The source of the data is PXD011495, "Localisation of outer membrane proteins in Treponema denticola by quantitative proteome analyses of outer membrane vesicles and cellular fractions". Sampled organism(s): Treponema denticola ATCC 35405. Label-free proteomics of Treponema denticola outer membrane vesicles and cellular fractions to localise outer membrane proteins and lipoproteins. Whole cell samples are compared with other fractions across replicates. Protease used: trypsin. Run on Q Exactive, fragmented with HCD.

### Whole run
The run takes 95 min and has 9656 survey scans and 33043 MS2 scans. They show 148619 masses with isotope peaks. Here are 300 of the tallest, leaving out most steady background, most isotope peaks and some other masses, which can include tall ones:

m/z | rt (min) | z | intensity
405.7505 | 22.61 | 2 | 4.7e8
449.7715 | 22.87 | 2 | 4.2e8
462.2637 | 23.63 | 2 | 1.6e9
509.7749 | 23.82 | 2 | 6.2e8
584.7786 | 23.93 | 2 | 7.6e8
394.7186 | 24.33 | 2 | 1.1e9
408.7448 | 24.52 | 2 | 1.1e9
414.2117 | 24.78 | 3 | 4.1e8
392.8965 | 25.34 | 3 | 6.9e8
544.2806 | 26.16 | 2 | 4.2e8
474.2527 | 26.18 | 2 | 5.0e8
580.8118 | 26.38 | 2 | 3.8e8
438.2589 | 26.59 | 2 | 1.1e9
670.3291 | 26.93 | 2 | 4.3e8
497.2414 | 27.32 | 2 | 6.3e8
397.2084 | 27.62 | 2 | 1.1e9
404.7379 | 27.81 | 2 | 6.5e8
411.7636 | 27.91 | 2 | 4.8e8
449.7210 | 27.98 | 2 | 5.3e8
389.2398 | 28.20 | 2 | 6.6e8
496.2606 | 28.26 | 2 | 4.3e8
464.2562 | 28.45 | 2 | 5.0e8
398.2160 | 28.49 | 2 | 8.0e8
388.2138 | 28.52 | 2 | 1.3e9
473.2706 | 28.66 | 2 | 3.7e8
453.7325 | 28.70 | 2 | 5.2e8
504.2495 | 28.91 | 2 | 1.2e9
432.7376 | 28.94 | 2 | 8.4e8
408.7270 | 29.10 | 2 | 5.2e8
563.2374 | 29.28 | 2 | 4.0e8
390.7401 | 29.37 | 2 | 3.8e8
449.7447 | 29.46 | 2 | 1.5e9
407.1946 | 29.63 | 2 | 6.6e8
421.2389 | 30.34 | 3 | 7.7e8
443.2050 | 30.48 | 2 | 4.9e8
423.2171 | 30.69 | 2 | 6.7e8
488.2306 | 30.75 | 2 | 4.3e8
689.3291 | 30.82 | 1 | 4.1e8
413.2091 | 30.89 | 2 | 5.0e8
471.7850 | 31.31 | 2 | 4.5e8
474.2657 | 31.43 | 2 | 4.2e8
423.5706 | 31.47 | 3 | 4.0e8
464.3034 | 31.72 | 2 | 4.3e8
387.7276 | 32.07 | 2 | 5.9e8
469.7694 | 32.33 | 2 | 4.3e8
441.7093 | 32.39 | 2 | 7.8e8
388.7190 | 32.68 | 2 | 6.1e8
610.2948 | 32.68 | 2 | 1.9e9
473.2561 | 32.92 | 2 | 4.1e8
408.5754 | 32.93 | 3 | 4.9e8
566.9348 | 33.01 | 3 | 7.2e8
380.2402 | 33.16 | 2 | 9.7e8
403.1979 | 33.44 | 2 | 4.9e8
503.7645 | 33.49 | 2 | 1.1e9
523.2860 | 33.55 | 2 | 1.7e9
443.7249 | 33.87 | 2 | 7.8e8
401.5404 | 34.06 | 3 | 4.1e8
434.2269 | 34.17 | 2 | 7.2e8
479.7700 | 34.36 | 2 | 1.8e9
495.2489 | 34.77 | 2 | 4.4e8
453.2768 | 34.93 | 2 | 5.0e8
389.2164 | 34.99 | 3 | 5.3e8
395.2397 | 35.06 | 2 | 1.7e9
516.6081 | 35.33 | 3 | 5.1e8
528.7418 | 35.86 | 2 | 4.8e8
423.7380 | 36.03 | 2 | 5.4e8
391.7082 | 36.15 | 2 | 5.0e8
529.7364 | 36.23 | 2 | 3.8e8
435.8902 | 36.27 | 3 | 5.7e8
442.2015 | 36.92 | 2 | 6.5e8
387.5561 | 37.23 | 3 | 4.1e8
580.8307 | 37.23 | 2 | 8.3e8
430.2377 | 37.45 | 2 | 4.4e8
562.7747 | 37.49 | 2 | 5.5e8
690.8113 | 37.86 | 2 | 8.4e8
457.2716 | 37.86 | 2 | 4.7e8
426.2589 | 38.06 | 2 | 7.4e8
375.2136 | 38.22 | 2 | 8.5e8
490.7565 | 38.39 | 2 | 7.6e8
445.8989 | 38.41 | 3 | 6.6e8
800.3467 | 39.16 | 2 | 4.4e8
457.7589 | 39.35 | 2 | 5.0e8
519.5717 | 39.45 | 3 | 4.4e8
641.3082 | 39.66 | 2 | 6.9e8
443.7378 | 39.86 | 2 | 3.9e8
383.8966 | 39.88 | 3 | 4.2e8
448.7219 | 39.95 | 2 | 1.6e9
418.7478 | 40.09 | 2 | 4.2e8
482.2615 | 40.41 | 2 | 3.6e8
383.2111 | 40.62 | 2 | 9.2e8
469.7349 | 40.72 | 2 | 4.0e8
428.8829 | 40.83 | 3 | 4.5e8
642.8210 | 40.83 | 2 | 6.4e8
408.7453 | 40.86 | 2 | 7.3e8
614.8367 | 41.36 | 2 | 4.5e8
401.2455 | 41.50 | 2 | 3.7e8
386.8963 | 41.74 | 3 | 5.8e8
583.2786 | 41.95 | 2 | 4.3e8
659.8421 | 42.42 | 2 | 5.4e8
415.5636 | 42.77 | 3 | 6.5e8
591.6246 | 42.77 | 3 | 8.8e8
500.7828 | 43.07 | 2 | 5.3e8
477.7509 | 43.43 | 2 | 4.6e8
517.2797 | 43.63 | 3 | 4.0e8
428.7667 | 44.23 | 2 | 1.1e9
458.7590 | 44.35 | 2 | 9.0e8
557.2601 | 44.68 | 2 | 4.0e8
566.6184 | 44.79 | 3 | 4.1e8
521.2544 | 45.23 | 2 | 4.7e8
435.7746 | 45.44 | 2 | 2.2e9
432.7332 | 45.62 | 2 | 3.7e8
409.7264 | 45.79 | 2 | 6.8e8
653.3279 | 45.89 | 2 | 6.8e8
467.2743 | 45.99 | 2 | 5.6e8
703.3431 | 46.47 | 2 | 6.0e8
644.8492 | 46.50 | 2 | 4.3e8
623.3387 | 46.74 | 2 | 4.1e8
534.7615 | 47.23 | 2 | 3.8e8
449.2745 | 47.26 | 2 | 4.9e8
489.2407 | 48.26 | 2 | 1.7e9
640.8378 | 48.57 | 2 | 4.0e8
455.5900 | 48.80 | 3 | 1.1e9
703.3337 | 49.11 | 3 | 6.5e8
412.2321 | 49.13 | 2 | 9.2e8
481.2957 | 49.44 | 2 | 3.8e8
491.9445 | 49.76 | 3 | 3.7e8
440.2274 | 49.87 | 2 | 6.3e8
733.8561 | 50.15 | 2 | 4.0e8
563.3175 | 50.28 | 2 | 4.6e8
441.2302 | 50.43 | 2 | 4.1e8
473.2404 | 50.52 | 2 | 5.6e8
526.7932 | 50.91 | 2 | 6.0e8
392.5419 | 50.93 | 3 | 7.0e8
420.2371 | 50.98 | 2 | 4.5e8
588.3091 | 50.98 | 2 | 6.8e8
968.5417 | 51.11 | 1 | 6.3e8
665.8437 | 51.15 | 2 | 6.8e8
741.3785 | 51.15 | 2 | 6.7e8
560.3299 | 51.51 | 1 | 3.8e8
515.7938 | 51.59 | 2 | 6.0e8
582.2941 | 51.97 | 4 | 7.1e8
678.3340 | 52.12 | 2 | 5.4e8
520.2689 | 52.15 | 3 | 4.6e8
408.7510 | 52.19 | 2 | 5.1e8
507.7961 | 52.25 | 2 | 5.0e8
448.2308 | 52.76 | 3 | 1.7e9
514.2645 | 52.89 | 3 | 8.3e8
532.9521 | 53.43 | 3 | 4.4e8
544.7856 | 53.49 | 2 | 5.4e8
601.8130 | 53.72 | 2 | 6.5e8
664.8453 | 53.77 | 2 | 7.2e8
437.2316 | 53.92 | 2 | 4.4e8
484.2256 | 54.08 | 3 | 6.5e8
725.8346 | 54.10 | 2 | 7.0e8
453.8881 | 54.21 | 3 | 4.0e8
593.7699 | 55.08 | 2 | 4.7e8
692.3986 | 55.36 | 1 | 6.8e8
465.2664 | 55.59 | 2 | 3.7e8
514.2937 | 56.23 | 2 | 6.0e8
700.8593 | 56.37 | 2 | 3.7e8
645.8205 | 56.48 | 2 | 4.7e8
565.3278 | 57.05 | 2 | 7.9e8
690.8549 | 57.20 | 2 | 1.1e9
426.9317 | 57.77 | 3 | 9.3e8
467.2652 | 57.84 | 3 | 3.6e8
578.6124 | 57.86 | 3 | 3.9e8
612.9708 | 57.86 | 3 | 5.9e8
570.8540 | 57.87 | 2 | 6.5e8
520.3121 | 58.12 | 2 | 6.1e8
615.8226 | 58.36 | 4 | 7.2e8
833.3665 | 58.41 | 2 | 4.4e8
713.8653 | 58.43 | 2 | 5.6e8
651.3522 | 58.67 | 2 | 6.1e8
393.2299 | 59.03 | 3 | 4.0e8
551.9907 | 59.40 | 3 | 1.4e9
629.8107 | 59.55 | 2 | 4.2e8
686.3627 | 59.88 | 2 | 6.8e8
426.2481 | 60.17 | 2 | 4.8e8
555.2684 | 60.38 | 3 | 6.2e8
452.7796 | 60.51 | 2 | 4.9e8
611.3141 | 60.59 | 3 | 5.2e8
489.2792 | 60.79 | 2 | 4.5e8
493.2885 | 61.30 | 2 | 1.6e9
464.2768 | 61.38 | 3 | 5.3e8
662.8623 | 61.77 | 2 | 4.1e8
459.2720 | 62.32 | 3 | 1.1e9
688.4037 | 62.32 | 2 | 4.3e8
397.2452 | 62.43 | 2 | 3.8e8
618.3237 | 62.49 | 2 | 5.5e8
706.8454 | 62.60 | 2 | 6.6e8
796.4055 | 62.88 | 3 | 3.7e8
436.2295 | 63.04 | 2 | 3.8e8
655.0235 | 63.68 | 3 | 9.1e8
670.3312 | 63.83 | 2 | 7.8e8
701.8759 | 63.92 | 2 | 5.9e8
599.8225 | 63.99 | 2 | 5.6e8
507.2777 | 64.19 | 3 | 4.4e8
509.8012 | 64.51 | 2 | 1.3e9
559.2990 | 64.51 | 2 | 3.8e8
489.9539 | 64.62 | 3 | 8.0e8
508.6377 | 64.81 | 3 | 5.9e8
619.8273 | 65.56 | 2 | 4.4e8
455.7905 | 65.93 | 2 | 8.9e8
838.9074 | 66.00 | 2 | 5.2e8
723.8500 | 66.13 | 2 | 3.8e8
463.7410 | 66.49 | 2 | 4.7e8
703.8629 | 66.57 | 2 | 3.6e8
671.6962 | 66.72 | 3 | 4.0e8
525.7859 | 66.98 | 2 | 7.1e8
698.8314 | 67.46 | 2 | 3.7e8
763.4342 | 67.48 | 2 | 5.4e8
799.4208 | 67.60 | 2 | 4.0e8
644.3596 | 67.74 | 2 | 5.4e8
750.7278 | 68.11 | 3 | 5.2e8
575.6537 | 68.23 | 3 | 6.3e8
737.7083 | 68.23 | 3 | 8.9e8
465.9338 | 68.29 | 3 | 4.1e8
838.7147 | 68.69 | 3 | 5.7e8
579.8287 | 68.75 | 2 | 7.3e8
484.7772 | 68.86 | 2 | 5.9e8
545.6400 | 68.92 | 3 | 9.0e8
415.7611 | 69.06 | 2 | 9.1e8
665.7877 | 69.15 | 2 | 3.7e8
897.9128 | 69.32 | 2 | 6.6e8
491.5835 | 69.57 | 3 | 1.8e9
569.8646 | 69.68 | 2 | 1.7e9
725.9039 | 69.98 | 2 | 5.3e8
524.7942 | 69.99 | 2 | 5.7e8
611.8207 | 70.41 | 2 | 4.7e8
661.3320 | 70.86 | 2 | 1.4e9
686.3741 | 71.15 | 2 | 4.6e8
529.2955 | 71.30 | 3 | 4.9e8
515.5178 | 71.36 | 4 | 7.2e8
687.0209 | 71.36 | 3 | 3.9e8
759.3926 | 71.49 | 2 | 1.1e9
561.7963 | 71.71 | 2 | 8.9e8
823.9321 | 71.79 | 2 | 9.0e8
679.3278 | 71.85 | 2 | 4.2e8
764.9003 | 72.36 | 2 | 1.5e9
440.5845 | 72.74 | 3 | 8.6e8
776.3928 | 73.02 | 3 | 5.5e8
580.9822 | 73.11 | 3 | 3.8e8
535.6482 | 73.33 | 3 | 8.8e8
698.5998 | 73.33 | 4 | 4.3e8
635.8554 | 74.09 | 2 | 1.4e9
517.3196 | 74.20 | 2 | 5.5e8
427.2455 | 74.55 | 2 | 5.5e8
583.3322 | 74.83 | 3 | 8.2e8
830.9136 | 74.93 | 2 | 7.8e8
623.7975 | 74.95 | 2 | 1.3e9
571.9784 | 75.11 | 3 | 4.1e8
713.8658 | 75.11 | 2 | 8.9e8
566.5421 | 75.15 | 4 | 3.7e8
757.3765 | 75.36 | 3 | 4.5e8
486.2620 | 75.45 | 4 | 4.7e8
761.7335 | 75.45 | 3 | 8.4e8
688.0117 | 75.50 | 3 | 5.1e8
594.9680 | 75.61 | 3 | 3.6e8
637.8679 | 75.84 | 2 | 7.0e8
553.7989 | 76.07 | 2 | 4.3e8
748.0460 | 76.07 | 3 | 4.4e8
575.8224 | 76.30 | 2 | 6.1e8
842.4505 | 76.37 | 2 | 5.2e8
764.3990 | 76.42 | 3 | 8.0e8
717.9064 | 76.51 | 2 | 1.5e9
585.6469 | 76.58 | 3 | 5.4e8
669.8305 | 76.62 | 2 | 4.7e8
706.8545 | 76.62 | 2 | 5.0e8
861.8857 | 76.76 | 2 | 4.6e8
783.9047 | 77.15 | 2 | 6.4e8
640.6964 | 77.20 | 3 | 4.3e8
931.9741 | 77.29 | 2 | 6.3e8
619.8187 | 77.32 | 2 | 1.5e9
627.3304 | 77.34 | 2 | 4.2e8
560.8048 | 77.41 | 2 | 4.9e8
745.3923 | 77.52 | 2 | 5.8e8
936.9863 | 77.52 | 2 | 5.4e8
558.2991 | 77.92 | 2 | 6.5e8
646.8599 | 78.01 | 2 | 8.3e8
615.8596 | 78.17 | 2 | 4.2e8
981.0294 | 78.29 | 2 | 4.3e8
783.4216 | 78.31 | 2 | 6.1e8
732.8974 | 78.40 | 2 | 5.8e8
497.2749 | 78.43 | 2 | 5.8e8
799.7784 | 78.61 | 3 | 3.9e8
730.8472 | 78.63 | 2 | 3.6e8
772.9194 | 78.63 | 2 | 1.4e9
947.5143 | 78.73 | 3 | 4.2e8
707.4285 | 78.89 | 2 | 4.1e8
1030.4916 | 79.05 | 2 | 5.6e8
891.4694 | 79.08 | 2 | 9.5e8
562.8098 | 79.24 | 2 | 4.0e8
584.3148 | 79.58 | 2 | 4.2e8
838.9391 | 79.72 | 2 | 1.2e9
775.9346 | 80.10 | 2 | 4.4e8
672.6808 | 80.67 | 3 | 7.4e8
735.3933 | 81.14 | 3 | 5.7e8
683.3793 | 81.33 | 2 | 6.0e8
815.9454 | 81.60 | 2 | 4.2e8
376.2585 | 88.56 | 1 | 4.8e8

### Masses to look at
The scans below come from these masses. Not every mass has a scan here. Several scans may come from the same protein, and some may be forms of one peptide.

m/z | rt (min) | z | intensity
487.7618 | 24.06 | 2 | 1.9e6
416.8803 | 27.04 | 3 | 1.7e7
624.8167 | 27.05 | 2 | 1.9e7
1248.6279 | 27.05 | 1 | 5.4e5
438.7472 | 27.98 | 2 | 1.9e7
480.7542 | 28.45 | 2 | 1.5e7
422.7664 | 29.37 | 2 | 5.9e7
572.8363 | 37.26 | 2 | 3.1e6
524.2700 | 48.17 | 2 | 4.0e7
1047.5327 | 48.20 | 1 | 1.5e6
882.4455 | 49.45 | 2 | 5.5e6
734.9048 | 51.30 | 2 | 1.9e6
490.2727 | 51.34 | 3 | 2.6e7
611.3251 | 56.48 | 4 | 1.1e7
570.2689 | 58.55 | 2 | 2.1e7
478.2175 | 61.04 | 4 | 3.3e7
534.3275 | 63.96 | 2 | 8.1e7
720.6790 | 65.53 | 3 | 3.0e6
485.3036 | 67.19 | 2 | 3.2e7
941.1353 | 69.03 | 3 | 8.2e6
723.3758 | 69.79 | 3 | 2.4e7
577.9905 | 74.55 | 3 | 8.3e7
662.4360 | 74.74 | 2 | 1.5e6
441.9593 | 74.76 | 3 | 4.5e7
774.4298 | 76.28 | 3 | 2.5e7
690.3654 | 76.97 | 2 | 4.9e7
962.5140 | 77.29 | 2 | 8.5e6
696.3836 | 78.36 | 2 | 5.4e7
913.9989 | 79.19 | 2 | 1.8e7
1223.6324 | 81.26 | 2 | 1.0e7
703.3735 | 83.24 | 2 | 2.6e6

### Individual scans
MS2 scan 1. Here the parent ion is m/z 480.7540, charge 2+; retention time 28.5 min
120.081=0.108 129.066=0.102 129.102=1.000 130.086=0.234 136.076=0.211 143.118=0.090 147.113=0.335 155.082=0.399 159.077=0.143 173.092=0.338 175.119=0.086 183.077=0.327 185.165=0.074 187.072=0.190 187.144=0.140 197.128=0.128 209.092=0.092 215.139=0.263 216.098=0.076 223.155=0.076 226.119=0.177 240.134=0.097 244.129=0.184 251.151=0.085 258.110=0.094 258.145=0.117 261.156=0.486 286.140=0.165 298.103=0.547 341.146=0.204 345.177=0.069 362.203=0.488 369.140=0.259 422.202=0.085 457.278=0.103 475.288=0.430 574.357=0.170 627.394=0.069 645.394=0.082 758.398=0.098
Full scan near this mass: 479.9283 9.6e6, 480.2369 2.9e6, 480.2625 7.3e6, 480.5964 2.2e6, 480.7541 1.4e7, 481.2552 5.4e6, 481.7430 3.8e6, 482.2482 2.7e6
Fragment matches:
mz,ion
129.102,y1-H2O
130.086,y1-NH3
147.113,y1
159.077,internal AD-CO
173.092,a2
183.077,b2-H2O
187.072,internal AD
187.144,internal LT-CO
197.128,internal LT-H2O
215.139,internal LT
216.098,internal TN
244.129,y2-NH3
258.110,internal ADA
261.156,y2
286.140,internal DAV
298.103,b3-H2O
345.177,y3-NH3
362.203,y3
369.140,b4-H2O
457.278,y4-H2O
475.288,y4
574.357,y5
645.394,y6
Assignment: EADAVLTNK (prob. 0.99)

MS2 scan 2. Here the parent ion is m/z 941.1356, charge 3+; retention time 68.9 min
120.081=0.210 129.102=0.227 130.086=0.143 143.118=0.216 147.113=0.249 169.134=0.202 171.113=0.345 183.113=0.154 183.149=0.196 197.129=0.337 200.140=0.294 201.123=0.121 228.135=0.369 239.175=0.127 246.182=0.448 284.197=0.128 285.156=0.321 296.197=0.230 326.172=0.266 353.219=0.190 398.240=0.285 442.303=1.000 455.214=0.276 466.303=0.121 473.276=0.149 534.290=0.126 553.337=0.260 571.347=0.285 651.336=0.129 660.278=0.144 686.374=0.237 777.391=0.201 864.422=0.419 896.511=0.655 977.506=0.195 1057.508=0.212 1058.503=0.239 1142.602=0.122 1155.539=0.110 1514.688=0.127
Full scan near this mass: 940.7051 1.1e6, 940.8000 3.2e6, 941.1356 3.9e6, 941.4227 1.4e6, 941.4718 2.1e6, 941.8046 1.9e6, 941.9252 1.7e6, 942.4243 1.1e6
Fragment matches:
mz,ion
129.102,y1-H2O
130.086,y1-NH3
143.118,a2
147.113,y1
169.134,internal PV-CO
171.113,b2
197.129,internal PV
200.140,internal IN-CO
228.135,internal IN
246.182,y2
284.197,b3
285.156,internal GIN
296.197,internal PVV
326.172,internal IPD
398.240,b4
442.303,y4
455.214,internal PIDE
553.337,y5-H2O
571.347,y5
651.336,internal PIDEPV
686.374,y6
896.511,y8
1057.508,b9
1058.503,b9+i
1155.539,y20^2
Assignment: IGINIDDC[+57.0215]RIPDNEGNQPIDEPVVK with an M+1 precursor (prob. 0.99)

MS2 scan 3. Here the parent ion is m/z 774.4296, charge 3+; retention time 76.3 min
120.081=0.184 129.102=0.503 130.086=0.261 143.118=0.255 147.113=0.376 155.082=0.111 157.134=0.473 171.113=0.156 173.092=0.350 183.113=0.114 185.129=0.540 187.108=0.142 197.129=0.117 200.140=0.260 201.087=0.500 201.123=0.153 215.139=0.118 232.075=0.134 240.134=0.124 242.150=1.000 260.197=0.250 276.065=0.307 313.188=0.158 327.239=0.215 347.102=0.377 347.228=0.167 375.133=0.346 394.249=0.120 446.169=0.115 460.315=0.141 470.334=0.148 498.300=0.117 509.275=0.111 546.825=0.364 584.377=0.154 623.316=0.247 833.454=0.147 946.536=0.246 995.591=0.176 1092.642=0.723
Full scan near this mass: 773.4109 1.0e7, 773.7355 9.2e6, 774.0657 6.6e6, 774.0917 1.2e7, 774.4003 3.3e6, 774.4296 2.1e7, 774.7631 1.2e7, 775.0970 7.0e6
Fragment matches:
mz,ion
129.102,y1-H2O
130.086,y1-NH3
143.118,internal GL-CO
147.113,y1
157.134,a2
171.113,internal GL
183.113,internal LS-H2O
185.129,b2
187.108,internal SV
200.140,internal AK
201.123,internal LS
232.075,internal AC[+57.0215]
242.150,b3
260.197,y2
276.065,internal C[+57.0215]D
313.188,internal AGLA
347.102,internal AC[+57.0215]D
375.133,internal C[+57.0215]DV
394.249,internal PPAK
446.169,internal AC[+57.0215]DV
470.334,y4
498.300,y9^2
509.275,internal PPAKD
546.825,y10^2
584.377,y5
623.316,internal PPAKDN
995.591,y9
1092.642,y10
Assignment: LAGLAC[+57.0215]DVLSVEPPAKDNPLLK with an M+1 precursor (prob. 0.90)

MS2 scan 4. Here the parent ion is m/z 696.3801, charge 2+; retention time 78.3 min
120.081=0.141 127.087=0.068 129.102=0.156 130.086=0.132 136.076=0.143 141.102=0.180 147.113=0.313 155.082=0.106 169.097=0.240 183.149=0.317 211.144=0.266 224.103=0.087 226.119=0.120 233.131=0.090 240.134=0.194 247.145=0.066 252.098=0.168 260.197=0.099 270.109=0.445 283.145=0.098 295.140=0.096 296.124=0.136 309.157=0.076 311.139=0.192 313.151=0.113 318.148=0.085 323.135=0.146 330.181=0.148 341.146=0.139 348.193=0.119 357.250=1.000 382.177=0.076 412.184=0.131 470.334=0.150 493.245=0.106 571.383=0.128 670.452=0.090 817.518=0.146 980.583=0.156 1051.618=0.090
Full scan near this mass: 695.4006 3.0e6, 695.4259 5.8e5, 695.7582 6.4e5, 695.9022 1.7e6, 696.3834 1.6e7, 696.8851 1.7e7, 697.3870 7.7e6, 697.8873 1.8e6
Fragment matches:
mz,ion
120.081,imm F
127.087,internal GP-CO
129.102,y1-H2O
130.086,y1-NH3
136.076,imm Y
141.102,internal PA-CO
147.113,y1
155.082,internal GP
169.097,internal PA
183.149,internal LP-CO
211.144,internal LP
226.119,internal GPA
240.134,internal PAA
247.145,internal FV
252.098,b3-H2O
260.197,y2
270.109,b3
283.145,internal YF-CO
311.139,internal YF
313.151,a4
323.135,b4-H2O
330.181,internal FVT-H2O
341.146,b4
348.193,internal FVT
357.250,y3
382.177,internal AYF
412.184,b5
470.334,y4
571.383,y5
670.452,y6
817.518,y7
980.583,y8
1051.618,y9
Assignment: DGPAAYFVTLPIK (prob. 0.99)

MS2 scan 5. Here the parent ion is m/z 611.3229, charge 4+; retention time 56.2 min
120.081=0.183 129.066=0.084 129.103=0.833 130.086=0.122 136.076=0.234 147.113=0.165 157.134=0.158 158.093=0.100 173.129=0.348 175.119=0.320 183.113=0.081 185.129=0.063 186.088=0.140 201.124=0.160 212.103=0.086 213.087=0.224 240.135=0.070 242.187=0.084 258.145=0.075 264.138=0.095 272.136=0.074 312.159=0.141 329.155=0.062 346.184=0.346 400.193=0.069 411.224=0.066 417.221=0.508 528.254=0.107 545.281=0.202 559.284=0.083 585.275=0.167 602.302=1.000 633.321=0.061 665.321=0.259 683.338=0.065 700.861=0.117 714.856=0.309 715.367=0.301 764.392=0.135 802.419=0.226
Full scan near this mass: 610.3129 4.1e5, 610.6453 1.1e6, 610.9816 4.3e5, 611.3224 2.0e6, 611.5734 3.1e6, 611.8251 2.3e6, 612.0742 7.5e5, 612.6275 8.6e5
Fragment matches:
mz,ion
129.066,internal AG
158.093,y1-NH3
173.129,internal LS-CO
175.119,y1
183.113,internal LS-H2O
186.088,internal GQ
201.124,internal LS
212.103,internal NP
213.087,internal PD
240.135,internal EK-H2O
242.187,b2
258.145,internal EK
272.136,y2-NH3
329.155,y3-NH3
346.184,y3
400.193,y4-NH3
411.224,internal PDVV
417.221,y4
528.254,y5-NH3
545.281,y5
559.284,b9^2
585.275,y6-NH3
602.302,y6
665.321,b11^2
714.856,b12^2
764.392,b13^2
802.419,y8
Assignment: IKDM[+15.9949]IEKENPDVVLSIGQAGNR (prob. 0.98)

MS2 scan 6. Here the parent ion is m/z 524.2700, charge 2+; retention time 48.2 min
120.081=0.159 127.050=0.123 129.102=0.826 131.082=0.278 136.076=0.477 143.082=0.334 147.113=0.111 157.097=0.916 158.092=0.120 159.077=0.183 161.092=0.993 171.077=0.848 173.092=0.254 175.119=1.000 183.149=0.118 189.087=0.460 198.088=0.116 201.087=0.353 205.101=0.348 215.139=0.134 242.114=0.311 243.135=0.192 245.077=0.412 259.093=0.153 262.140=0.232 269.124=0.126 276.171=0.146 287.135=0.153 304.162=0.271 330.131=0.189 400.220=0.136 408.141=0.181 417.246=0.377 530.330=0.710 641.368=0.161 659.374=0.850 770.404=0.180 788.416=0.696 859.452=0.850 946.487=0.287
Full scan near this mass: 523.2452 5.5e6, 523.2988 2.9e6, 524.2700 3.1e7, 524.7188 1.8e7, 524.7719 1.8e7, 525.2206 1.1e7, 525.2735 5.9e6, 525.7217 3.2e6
Fragment matches:
mz,ion
131.082,internal SA-CO
158.092,y1-NH3
159.077,internal SA
161.092,a2
171.077,b2-H2O
173.092,internal AE-CO
175.119,y1
189.087,b2
201.087,internal AE
215.139,internal EL-CO
242.114,b3-H2O
243.135,internal EL
259.093,internal EE
287.135,y2-NH3
304.162,y2
330.131,internal AEE
400.220,y3-NH3
417.246,y3
530.330,y4
641.368,y5-H2O
659.374,y5
770.404,y6-H2O
788.416,y6
859.452,y7
946.487,y8
Assignment: TSAEELLER (prob. 0.99)

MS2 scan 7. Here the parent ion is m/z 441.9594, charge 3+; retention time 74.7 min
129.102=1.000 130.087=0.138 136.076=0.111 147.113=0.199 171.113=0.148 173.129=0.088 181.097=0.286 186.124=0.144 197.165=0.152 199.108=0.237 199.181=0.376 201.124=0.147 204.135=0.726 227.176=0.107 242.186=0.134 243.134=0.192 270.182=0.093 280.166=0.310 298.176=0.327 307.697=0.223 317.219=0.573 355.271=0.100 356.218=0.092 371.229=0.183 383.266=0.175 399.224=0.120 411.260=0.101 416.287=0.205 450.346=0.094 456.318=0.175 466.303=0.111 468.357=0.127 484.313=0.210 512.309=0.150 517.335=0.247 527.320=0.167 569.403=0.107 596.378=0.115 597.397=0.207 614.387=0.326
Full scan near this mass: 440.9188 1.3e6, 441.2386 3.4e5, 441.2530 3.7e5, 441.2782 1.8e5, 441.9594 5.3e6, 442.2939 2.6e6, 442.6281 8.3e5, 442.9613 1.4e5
Fragment matches:
mz,ion
129.102,y1-H2O
130.087,y1-NH3
147.113,y1
171.113,internal IG
173.129,internal TV-CO
181.097,internal PT-H2O
186.124,y2-H2O
199.108,internal PT
199.181,a2
201.124,internal TV
204.135,y2
227.176,b2
242.186,internal IK
243.134,internal LE
270.182,internal VIG
280.166,internal PTV-H2O
298.176,internal PTV
307.697,y6^2
317.219,y3
355.271,b3
356.218,internal LEI
371.229,internal KLE
411.260,internal IPTV
416.287,y4
450.346,b4-H2O
468.357,b4
484.313,internal IKLE
517.335,y5
569.403,a5
596.378,y6-H2O
597.397,b5
614.387,y6
Assignment: IIKLEIPTVIGK (prob. 0.99)

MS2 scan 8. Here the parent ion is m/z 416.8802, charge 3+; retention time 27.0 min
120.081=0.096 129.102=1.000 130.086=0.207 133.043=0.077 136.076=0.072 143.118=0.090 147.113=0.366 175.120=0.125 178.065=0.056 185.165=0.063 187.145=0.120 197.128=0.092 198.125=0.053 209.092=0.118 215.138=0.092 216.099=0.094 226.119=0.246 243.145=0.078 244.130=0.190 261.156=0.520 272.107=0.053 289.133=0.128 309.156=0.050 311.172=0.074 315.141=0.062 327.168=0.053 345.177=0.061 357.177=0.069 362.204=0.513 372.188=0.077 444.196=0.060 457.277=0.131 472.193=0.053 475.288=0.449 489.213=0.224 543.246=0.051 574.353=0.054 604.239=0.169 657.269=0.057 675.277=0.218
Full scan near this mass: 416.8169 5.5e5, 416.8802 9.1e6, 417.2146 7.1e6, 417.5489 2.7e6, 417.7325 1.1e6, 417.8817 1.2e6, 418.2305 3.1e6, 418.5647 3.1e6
Relative to scan 1, the neutral mass is about 288.13 Da heavier. The peaks in common include that scan's y1, y2, y3, y4 and y5.
Fragment matches:
mz,ion
129.102,y1-H2O
130.086,y1-NH3
133.043,a1
147.113,y1
187.145,internal LT-CO
197.128,internal LT-H2O
215.138,internal LT
216.099,internal TN
243.145,y2-H2O
244.130,y2-NH3
261.156,y2
272.107,b2-NH3
289.133,b2
345.177,y3-NH3
357.177,internal ADAV
362.204,y3
457.277,y4-H2O
475.288,y4
489.213,b4
543.246,b10-NH3^2
574.353,y5
604.239,b5
657.269,b6-H2O
675.277,b6
Assignment: C[+57.0215]KEADAVLTNK (prob. 0.99)

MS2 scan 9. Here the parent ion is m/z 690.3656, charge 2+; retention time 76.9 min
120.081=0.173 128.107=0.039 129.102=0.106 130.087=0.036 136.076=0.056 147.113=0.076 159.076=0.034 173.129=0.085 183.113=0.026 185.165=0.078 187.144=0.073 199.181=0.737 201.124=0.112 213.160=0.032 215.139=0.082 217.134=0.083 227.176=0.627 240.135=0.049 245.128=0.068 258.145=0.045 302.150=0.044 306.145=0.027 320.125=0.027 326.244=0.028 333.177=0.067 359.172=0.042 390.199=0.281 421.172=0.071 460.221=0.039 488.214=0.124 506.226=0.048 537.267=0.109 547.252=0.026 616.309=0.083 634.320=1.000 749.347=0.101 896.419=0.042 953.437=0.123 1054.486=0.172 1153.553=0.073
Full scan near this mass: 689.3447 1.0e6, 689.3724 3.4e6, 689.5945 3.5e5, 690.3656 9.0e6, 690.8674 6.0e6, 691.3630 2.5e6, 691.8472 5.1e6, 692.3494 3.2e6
Fragment matches:
mz,ion
120.081,imm F
129.102,y1-H2O
130.087,y1-NH3
147.113,y1
159.076,internal TG
173.129,internal VT-CO
183.113,internal VT-H2O
185.165,internal LV-CO
199.181,a2
201.124,internal VT
213.160,internal LV
217.134,internal PF-CO
227.176,b2
245.128,internal PF
258.145,y2-H2O
302.150,internal PFG
306.145,internal TGF
320.125,internal GFD
326.244,b3
333.177,y3
359.172,internal PFGG
390.199,y4
421.172,internal TGFD
488.214,internal PFGGE
537.267,y5
616.309,y6-H2O
634.320,y6
749.347,y7
896.419,y8
953.437,y9
1054.486,y10
1153.553,y11
Assignment: ILVTGFDPFGGEK (prob. 0.99)

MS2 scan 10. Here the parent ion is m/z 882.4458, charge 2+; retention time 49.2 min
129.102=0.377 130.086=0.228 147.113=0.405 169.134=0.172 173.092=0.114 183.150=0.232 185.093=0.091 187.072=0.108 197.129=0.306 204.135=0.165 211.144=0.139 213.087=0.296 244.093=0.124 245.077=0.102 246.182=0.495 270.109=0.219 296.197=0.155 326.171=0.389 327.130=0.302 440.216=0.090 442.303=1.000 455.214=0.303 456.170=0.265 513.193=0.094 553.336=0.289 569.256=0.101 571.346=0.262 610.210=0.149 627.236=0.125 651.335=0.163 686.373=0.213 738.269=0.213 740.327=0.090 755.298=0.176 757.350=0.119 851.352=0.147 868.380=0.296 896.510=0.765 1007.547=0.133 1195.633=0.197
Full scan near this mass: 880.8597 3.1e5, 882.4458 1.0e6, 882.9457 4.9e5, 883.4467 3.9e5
Fragment matches:
mz,ion
129.102,y1-H2O
130.086,y1-NH3
147.113,y1
169.134,internal PV-CO
183.150,a2
185.093,internal PD-CO
187.072,internal EG
197.129,internal PV
211.144,b2
213.087,internal PD
244.093,internal NE
245.077,internal DE
246.182,y2
296.197,internal PVV
326.171,b3
327.130,internal PDN
440.216,b4
442.303,y4
455.214,internal PIDE
456.170,internal PDNE
513.193,internal PDNEG
553.336,y5-H2O
569.256,b5
571.346,y5
627.236,internal PDNEGN
651.335,internal PIDEPV
686.373,y6
740.327,b7
851.352,b8-NH3
868.380,b8
896.510,y8
1007.547,y9-NH3
1195.633,y11
Assignment: IPDNEGNQPIDEPVVK (prob. 0.99)

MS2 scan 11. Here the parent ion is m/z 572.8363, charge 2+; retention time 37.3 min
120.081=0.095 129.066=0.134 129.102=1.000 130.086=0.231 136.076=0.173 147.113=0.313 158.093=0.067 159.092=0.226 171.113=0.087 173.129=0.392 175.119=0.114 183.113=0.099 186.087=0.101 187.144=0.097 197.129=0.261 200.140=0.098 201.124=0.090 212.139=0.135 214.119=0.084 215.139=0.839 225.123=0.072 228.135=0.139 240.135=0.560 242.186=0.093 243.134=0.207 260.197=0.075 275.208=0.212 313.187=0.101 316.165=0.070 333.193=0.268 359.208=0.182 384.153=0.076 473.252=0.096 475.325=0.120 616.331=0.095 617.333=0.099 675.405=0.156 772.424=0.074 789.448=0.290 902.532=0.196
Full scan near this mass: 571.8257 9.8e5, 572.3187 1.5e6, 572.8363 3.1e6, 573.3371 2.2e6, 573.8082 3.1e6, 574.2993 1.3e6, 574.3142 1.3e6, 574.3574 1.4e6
Fragment matches:
mz,ion
129.102,y1-H2O
130.086,y1-NH3
147.113,y1
215.139,a2
225.123,b2-H2O
243.134,b2
275.208,y2
475.325,y4
675.405,y6
772.424,y7-NH3
789.448,y7
902.532,y8
Assignment: EIINAESLKK (prob. 0.90)

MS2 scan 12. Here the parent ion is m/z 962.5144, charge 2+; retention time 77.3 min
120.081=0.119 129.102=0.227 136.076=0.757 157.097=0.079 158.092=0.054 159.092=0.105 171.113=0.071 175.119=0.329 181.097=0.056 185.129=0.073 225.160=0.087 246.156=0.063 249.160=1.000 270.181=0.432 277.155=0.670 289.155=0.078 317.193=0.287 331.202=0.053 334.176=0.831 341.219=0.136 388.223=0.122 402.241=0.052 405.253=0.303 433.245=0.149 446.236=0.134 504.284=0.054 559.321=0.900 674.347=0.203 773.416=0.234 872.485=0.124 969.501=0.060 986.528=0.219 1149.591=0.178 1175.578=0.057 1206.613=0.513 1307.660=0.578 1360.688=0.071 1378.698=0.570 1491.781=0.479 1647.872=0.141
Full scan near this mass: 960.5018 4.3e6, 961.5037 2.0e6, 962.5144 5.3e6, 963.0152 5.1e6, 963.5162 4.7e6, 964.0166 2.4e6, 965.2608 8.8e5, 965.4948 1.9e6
Fragment matches:
mz,ion
129.102,internal GV-CO
136.076,imm Y
157.097,internal GV
158.092,y1-NH3
171.113,internal IG
175.119,y1
185.129,internal LA
246.156,y2
249.160,a2
270.181,internal IGV
277.155,b2
317.193,y3
334.176,b3
341.219,internal GVLA
405.253,a4
433.245,b4
446.236,y4
559.321,y5
674.347,y6
773.416,y7
872.485,y8
969.501,y9-NH3
986.528,y9
1149.591,y10
1206.613,y11
1307.660,y12
1360.688,y13-H2O
1378.698,y13
1491.781,y14
1647.872,y16
Assignment: YIGVLATGYNVVDIEAAR (prob. 0.99)

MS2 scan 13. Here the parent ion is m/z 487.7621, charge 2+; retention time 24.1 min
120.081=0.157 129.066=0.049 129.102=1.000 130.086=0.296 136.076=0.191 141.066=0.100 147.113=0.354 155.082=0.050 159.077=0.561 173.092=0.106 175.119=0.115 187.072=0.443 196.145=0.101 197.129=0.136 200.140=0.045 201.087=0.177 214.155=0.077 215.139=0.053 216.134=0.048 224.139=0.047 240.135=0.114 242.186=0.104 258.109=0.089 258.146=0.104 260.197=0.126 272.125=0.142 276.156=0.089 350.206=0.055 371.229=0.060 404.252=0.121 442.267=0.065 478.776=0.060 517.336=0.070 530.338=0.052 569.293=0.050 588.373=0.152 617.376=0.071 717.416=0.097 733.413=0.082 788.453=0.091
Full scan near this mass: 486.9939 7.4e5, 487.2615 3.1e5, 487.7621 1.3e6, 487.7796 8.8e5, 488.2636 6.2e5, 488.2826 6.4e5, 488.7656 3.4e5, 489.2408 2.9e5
Fragment matches:
mz,ion
129.102,y1-H2O
130.086,y1-NH3
147.113,y1
159.077,a2
173.092,internal AE-CO
187.072,b2
201.087,internal AE
242.186,internal LK
258.109,b3
258.146,y2-H2O
272.125,internal AAE
276.156,y2
350.206,y6-H2O^2
371.229,internal LKE
404.252,y3
442.267,internal EALK
517.336,y4
588.373,y5
717.416,y6
788.453,y7
Assignment: DAAEALKEK (prob. 0.99)

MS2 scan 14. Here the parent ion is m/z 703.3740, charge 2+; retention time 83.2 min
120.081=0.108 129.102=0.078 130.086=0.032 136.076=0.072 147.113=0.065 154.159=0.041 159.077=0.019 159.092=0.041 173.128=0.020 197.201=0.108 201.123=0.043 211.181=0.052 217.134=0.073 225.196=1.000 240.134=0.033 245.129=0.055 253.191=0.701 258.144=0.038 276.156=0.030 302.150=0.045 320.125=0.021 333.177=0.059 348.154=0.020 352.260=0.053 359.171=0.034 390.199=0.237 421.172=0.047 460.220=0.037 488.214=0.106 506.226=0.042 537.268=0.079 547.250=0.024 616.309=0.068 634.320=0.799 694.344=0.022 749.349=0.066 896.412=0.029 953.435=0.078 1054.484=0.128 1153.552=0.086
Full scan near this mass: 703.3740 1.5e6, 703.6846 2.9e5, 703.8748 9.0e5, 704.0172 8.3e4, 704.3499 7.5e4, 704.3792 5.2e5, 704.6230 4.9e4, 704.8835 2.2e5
Against scan 9, the neutral mass is about 26.02 Da heavier. Recurring here: that scan's y4, y5, y6, y7, y8, y9, y10 and y11. Moved by the same mass: scan 9's b2 to 253.191, b3 to 352.260.
Fragment matches:
mz,ion
120.081,imm F
129.102,y1-H2O
130.086,y1-NH3
147.113,y1
159.077,internal TG
173.128,internal VT-CO
201.123,internal VT
217.134,internal PF-CO
225.196,a2
245.129,internal PF
253.191,b2
258.144,y2-H2O
276.156,y2
302.150,internal PFG
320.125,internal GFD
333.177,y3
352.260,b3
359.171,internal PFGG
390.199,y4
421.172,internal TGFD
488.214,internal PFGGE
537.268,y5
616.309,y6-H2O
634.320,y6
749.349,y7
896.412,y8
953.435,y9
1054.484,y10
1153.552,y11
Assignment: [+26.0157]-ILVTGFDPFGGEK (prob. 0.85); something else (prob. 0.15)

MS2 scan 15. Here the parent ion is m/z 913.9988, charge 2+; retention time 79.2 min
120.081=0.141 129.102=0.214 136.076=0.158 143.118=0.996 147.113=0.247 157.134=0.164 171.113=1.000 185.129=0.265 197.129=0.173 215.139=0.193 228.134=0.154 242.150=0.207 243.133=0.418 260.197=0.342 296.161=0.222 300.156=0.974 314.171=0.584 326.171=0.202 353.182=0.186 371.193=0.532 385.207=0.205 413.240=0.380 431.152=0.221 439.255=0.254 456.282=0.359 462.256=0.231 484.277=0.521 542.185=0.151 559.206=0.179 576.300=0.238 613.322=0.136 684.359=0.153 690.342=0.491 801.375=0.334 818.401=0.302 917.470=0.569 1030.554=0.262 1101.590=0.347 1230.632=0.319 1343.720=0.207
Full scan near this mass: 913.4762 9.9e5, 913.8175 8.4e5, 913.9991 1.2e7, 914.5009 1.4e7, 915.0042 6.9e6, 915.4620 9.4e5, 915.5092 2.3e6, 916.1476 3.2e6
Fragment matches:
mz,ion
129.102,y1-H2O
143.118,a2
147.113,y1
157.134,internal LA-CO
171.113,b2
185.129,internal LA
215.139,internal IE-CO
228.134,internal VQ
243.133,internal IE
260.197,y2
296.161,internal ELA-H2O
300.156,b3
314.171,internal ELA
385.207,internal AIEA
413.240,b4
431.152,internal NNSD
456.282,a5
462.256,y4
484.277,b5
576.300,y5
690.342,y6
801.375,y7-NH3
818.401,y7
917.470,y8
1030.554,y9
1101.590,y10
1230.632,y11
1343.720,y12
Assignment: GIELAIEAIVQNNSDIK (prob. 0.99)

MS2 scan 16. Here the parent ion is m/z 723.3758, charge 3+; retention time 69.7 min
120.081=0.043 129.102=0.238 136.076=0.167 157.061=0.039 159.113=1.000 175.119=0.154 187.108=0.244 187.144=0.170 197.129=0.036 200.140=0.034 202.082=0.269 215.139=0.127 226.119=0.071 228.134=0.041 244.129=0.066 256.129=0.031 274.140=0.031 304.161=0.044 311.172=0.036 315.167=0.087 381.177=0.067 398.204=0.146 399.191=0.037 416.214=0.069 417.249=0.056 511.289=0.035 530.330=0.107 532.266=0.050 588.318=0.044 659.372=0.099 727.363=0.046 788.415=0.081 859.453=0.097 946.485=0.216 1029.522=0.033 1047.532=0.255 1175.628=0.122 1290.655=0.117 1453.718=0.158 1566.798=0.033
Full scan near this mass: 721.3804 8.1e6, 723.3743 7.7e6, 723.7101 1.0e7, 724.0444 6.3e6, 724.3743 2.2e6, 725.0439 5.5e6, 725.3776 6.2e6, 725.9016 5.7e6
Relative to scan 6, this peptide measures about 1120.58 Da heavier. The peaks in common include that scan's y1, y2, y3, y4, y5, y6, y7 and y8.
Fragment matches:
mz,ion
136.076,imm Y
159.113,a2
175.119,y1
187.108,b2
187.144,internal LT-CO
197.129,internal LT-H2O
200.140,internal NL-CO
202.082,internal SN
215.139,internal LT
228.134,internal NL
244.129,internal DK
256.129,b3-H2O
274.140,b3
304.161,y2
315.167,internal SNL
416.214,internal SNLT
417.249,y3
530.330,y4
588.318,y10^2
659.372,y5
727.363,y12^2
788.415,y6
859.453,y7
946.485,y8
1029.522,y9-H2O
1047.532,y9
1175.628,y10
1290.655,y11
1453.718,y12
1566.798,y13
Assignment: SVSNLTIYDKTSAEELLER (prob. 0.99)

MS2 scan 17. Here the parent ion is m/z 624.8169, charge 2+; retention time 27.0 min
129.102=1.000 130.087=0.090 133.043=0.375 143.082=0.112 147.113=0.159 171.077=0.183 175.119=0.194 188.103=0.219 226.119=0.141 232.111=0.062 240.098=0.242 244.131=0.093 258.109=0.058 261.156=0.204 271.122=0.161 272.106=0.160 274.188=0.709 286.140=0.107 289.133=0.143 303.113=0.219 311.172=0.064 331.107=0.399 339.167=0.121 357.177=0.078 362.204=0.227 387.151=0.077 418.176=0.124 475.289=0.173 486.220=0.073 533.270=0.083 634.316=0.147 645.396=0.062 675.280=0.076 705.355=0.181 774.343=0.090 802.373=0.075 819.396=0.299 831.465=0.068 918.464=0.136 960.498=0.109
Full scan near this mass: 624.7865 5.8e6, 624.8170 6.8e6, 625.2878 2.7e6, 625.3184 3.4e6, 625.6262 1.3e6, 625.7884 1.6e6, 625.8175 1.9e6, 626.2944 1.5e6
Same neutral mass as scan 8, in a different charge state and at about the same time. Shared peaks include that scan's b2, b6, y1, y2, y3 and y4.
Fragment matches:
mz,ion
129.102,y1-H2O
130.087,y1-NH3
133.043,a1
147.113,y1
244.131,y2-NH3
258.109,internal ADA
261.156,y2
271.122,b2-H2O
272.106,b2-NH3
286.140,internal DAV
289.133,b2
357.177,internal ADAV
362.204,y3
387.151,internal EADA
418.176,b3
475.289,y4
645.396,y6
675.280,b6
774.343,b7
831.465,y8
960.498,y9
Assignment: C[+57.0215]KEADAVLTNK (prob. 0.99)

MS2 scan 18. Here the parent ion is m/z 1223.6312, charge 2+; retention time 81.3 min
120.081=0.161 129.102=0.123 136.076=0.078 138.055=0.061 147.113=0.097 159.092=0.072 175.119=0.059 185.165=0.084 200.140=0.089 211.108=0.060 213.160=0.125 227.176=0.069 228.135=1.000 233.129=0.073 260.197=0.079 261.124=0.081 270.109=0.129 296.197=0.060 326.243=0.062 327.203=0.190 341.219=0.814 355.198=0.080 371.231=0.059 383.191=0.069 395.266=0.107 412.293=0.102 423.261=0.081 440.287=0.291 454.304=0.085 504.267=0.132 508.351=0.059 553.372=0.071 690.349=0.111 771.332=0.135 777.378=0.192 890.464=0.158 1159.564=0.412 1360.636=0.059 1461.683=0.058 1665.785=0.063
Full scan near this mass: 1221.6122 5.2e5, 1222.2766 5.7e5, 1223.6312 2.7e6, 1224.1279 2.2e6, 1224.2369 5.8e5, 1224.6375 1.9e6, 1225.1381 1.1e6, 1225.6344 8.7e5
Fragment matches:
mz,ion
120.081,imm F
129.102,y1-H2O
147.113,y1
159.092,imm W
185.165,internal LV-CO
200.140,a2
211.108,b2-NH3
213.160,internal LV
227.176,internal IL
228.135,b2
260.197,y2
270.109,internal PGD
326.243,internal LVI
327.203,internal NLV
341.219,b3
371.231,y3-H2O
383.191,internal PGDL
412.293,a4
423.261,b4-NH3
440.287,b4
504.267,y4
553.372,b5
690.349,y5
777.378,y6
890.464,y7
1159.564,y10
1360.636,y12
1461.683,y13
1665.785,y15
Assignment: LNLVILDGFTSNPGDLSWDELK (prob. 0.99)

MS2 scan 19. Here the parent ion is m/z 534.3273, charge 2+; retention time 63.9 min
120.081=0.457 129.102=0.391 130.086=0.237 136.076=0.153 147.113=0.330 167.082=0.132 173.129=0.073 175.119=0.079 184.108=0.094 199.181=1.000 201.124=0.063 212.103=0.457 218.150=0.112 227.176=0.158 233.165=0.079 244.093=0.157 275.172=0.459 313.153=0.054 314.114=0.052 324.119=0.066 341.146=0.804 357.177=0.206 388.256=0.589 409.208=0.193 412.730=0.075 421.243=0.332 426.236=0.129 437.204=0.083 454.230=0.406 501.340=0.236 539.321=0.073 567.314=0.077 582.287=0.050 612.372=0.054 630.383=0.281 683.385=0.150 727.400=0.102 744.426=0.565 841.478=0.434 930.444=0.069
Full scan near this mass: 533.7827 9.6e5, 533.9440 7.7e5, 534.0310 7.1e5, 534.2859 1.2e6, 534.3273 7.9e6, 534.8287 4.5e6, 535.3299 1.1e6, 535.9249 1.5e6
Fragment matches:
mz,ion
129.102,y1-H2O
130.086,y1-NH3
147.113,y1
184.108,internal PN-CO
199.181,a2
201.124,y2-NH3
212.103,internal PN
218.150,y2
227.176,b2
244.093,internal NE
275.172,y3
341.146,internal PNE
357.177,internal NEI
388.256,y4
412.730,y8-NH3^2
421.243,y8^2
454.230,internal LPNE
501.340,y5
539.321,a5
567.314,b5
612.372,y6-H2O
630.383,y6
727.400,y7-NH3
744.426,y7
841.478,y8
Assignment: LLPNEILGAK (prob. 0.99)

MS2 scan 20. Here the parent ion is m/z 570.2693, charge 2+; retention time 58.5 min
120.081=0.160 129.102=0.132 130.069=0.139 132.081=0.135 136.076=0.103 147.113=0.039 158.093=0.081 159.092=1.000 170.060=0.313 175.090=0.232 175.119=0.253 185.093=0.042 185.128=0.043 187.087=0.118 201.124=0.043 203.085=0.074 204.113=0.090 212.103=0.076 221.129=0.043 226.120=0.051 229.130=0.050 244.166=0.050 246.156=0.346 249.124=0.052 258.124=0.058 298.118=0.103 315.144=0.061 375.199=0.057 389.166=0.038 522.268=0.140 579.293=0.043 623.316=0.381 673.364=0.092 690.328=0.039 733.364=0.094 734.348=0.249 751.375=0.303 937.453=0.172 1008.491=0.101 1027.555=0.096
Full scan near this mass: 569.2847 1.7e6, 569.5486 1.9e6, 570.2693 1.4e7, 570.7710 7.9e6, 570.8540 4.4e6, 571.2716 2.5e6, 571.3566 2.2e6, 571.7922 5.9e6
Fragment matches:
mz,ion
120.081,imm F
158.093,y1-NH3
159.092,imm W
175.090,a2
175.119,y1
203.085,b2
221.129,internal TF-CO
229.130,y2-NH3
246.156,y2
249.124,internal TF
258.124,internal AW
315.144,internal WQ
375.199,y3
389.166,b3
522.268,y4
623.316,y5
733.364,y6-H2O
734.348,y6-NH3
751.375,y6
937.453,y7
1008.491,y8
Assignment: MAWQTFEAR (prob. 0.99)

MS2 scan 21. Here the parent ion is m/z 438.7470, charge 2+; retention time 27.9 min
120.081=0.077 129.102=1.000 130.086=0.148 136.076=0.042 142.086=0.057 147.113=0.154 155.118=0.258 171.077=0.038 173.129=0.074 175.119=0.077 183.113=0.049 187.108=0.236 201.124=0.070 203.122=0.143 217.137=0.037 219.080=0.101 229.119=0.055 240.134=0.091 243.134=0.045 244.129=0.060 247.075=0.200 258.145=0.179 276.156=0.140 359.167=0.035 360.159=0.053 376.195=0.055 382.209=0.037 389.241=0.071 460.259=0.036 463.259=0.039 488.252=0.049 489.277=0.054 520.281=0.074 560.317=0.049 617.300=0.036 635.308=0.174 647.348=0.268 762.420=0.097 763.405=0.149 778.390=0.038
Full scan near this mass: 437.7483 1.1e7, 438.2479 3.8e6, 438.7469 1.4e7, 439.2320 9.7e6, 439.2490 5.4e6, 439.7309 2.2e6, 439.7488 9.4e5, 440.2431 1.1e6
Fragment matches:
mz,ion
129.102,y1-H2O
130.086,y1-NH3
147.113,y1
258.145,y2-H2O
276.156,y2
360.159,internal DMI
382.209,y6^2
389.241,y3
460.259,a4
488.252,b4
520.281,y4
617.300,y5-H2O
635.308,y5
763.405,y6
Assignment: IKDMIEK (prob. 0.99)

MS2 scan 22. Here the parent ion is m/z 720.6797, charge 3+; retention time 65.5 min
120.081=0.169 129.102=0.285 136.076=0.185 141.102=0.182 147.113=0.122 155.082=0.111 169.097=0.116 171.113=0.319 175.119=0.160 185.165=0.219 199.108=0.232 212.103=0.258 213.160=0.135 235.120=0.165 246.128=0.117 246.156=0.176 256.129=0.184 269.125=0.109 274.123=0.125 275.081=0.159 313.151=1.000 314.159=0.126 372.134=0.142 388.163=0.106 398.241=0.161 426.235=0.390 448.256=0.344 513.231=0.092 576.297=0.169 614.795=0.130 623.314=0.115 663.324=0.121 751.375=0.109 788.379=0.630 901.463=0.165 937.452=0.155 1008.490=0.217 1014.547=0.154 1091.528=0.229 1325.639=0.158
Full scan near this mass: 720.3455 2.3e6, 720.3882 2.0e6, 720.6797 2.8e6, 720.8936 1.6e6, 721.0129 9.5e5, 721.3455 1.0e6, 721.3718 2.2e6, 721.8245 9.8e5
Fragment matches:
mz,ion
120.081,imm F
141.102,a2
169.097,b2
175.119,y1
246.156,y2
623.314,y5
751.375,y6
937.452,y7
1008.490,y8
1091.528,y9-CH4SO
1325.639,y11-CH4SO
Assignment: APNC[+57.0215]IITPHM[+15.9949]AWQTFEAR with an M+1 precursor (prob. 0.85); something else (prob. 0.15)

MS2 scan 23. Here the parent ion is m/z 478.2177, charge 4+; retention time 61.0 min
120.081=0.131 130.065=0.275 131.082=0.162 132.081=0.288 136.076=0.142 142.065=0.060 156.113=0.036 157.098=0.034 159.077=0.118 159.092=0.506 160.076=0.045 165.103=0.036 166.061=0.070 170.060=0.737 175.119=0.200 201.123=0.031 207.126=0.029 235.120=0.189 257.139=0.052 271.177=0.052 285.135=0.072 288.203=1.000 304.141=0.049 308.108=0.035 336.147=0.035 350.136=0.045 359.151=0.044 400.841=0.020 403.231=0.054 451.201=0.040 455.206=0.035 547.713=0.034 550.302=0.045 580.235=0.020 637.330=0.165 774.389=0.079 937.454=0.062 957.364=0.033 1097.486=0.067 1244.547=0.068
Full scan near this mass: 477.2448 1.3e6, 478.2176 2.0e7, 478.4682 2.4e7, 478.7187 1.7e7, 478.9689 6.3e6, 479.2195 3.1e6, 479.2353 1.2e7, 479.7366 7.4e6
Fragment matches:
mz,ion
120.081,imm F
131.082,internal SA-CO
136.076,imm Y
159.077,internal SA
159.092,imm W
175.119,y1
207.126,internal PH-CO
235.120,internal PH
257.139,internal HF-CO
271.177,y2-NH3
285.135,internal HF
288.203,y2
308.108,internal FC[+57.0215]
350.136,internal SFD
403.231,y3
550.302,y4
637.330,y5
774.389,y6
937.454,y7
1097.486,y8
1244.547,y9
Assignment: WSASPHFC[+57.0215]YHSFDIR (prob. 0.99)

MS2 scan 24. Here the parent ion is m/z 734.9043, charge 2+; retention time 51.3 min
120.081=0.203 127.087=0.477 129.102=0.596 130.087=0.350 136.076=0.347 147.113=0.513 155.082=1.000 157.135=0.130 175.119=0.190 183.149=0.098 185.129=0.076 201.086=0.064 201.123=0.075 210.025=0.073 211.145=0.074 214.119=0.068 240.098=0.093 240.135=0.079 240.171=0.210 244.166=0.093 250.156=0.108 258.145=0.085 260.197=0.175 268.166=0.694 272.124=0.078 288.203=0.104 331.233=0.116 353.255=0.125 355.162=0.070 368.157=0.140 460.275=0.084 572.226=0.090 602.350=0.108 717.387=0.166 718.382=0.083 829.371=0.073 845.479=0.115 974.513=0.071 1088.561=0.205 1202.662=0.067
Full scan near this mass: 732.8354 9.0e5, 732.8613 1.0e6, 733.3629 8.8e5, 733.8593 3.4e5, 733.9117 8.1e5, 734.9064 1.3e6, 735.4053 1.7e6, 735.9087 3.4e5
Fragment matches:
mz,ion
127.087,a2
129.102,y1-H2O
130.087,y1-NH3
147.113,y1
155.082,b2
157.135,internal AL-CO
183.149,internal PL-CO
185.129,internal AL
201.086,internal AE
211.145,internal PL
240.135,internal EK-H2O
240.171,a3
250.156,b3-H2O
258.145,internal EK
260.197,y2
268.166,b3
272.124,internal AAE
331.233,y3
460.275,y4
602.350,y6
717.387,y7
845.479,y8
974.513,y9
1088.561,y10
Assignment: GPLINEKDAAEALK (prob. 0.99)

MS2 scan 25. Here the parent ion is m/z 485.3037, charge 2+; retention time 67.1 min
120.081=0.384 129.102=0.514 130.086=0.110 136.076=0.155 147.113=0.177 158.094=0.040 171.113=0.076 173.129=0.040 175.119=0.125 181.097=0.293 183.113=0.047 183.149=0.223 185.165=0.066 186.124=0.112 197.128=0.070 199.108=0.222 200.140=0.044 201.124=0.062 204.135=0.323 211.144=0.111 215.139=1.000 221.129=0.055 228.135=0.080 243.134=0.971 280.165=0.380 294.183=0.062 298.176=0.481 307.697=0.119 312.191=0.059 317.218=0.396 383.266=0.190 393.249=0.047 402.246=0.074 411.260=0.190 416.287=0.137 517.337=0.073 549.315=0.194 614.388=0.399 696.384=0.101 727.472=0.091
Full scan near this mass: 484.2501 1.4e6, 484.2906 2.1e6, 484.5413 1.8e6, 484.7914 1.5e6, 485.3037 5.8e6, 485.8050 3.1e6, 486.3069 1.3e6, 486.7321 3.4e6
Against scan 7, the neutral mass is about 354.26 Da lighter. The peaks in common include that scan's y1, y2, y3, y4, y5, y6 and y6^2. Shifted by that mass: that scan's b5 to 243.134 (b2 here).
Fragment matches:
mz,ion
129.102,y1-H2O
130.086,y1-NH3
147.113,y1
171.113,internal IG
173.129,internal TV-CO
181.097,internal PT-H2O
183.113,internal TV-H2O
183.149,internal IP-CO
186.124,y2-H2O
199.108,internal PT
201.124,internal TV
204.135,y2
211.144,internal IP
215.139,a2
243.134,b2
280.165,internal PTV-H2O
294.183,internal IPT-H2O
298.176,internal PTV
307.697,y6^2
312.191,internal IPT
317.218,y3
411.260,internal IPTV
416.287,y4
517.337,y5
614.388,y6
727.472,y7
Assignment: LEIPTVIGK (prob. 0.99)

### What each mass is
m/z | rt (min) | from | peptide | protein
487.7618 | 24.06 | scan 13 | DAAEALKEK | hprA
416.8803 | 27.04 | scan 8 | C[+57.0215]KEADAVLTNK | hprA
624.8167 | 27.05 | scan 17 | C[+57.0215]KEADAVLTNK | hprA
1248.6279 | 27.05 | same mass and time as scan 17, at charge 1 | C[+57.0215]KEADAVLTNK | hprA
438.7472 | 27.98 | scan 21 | IKDMIEK | pcp
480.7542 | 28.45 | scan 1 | EADAVLTNK | hprA
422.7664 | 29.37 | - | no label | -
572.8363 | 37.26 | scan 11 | EIINAESLKK | hprA
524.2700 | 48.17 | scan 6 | TSAEELLER | hprA
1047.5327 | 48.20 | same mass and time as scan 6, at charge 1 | TSAEELLER | hprA
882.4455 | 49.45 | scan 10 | IPDNEGNQPIDEPVVK | pcp
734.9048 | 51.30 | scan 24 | GPLINEKDAAEALK | hprA
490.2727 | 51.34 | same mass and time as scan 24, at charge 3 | GPLINEKDAAEALK | hprA
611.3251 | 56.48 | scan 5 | IKDM[+15.9949]IEKENPDVVLSIGQAGNR | pcp
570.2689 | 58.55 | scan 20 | MAWQTFEAR | hprA
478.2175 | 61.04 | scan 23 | WSASPHFC[+57.0215]YHSFDIR | hprA
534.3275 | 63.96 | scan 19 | LLPNEILGAK | pcp
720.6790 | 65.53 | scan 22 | APNC[+57.0215]IITPHM[+15.9949]AWQTFEAR with an M+1 precursor | hprA
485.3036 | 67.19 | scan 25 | LEIPTVIGK | pcp
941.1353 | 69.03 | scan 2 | IGINIDDC[+57.0215]RIPDNEGNQPIDEPVVK with an M+1 precursor | pcp
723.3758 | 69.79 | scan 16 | SVSNLTIYDKTSAEELLER | hprA
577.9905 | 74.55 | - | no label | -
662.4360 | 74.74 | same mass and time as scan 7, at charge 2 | IIKLEIPTVIGK | pcp
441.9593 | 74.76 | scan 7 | IIKLEIPTVIGK | pcp
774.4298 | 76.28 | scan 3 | LAGLAC[+57.0215]DVLSVEPPAKDNPLLK with an M+1 precursor | hprA
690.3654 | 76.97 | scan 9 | ILVTGFDPFGGEK | pcp
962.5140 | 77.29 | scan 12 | YIGVLATGYNVVDIEAAR | hprA
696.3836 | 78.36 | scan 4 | DGPAAYFVTLPIK | pcp
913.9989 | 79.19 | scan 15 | GIELAIEAIVQNNSDIK | pcp
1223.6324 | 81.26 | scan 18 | LNLVILDGFTSNPGDLSWDELK | hprA
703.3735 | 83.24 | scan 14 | [+26.0157]-ILVTGFDPFGGEK | pcp

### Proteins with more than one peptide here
- Scans 1, 3, 6, 8, 11, 12, 13, 16, 17, 18, 20, 22, 23 and 24: 13 peptides of Glycerate dehydrogenase (hprA, Q73M93). These scans cover residues 5-56, 72-89, 133-147, 220-229, 242-257 and 259-298 of its 322 residues.
- Scans 2, 4, 5, 7, 9, 10, 14, 15, 19, 21 and 25: 10 peptides of Pyrrolidone-carboxylate peptidase (pcp, Q73RB6). These scans cover residues 3-15, 25-46, 51-72, 80-117 and 194-210 of its 217 residues.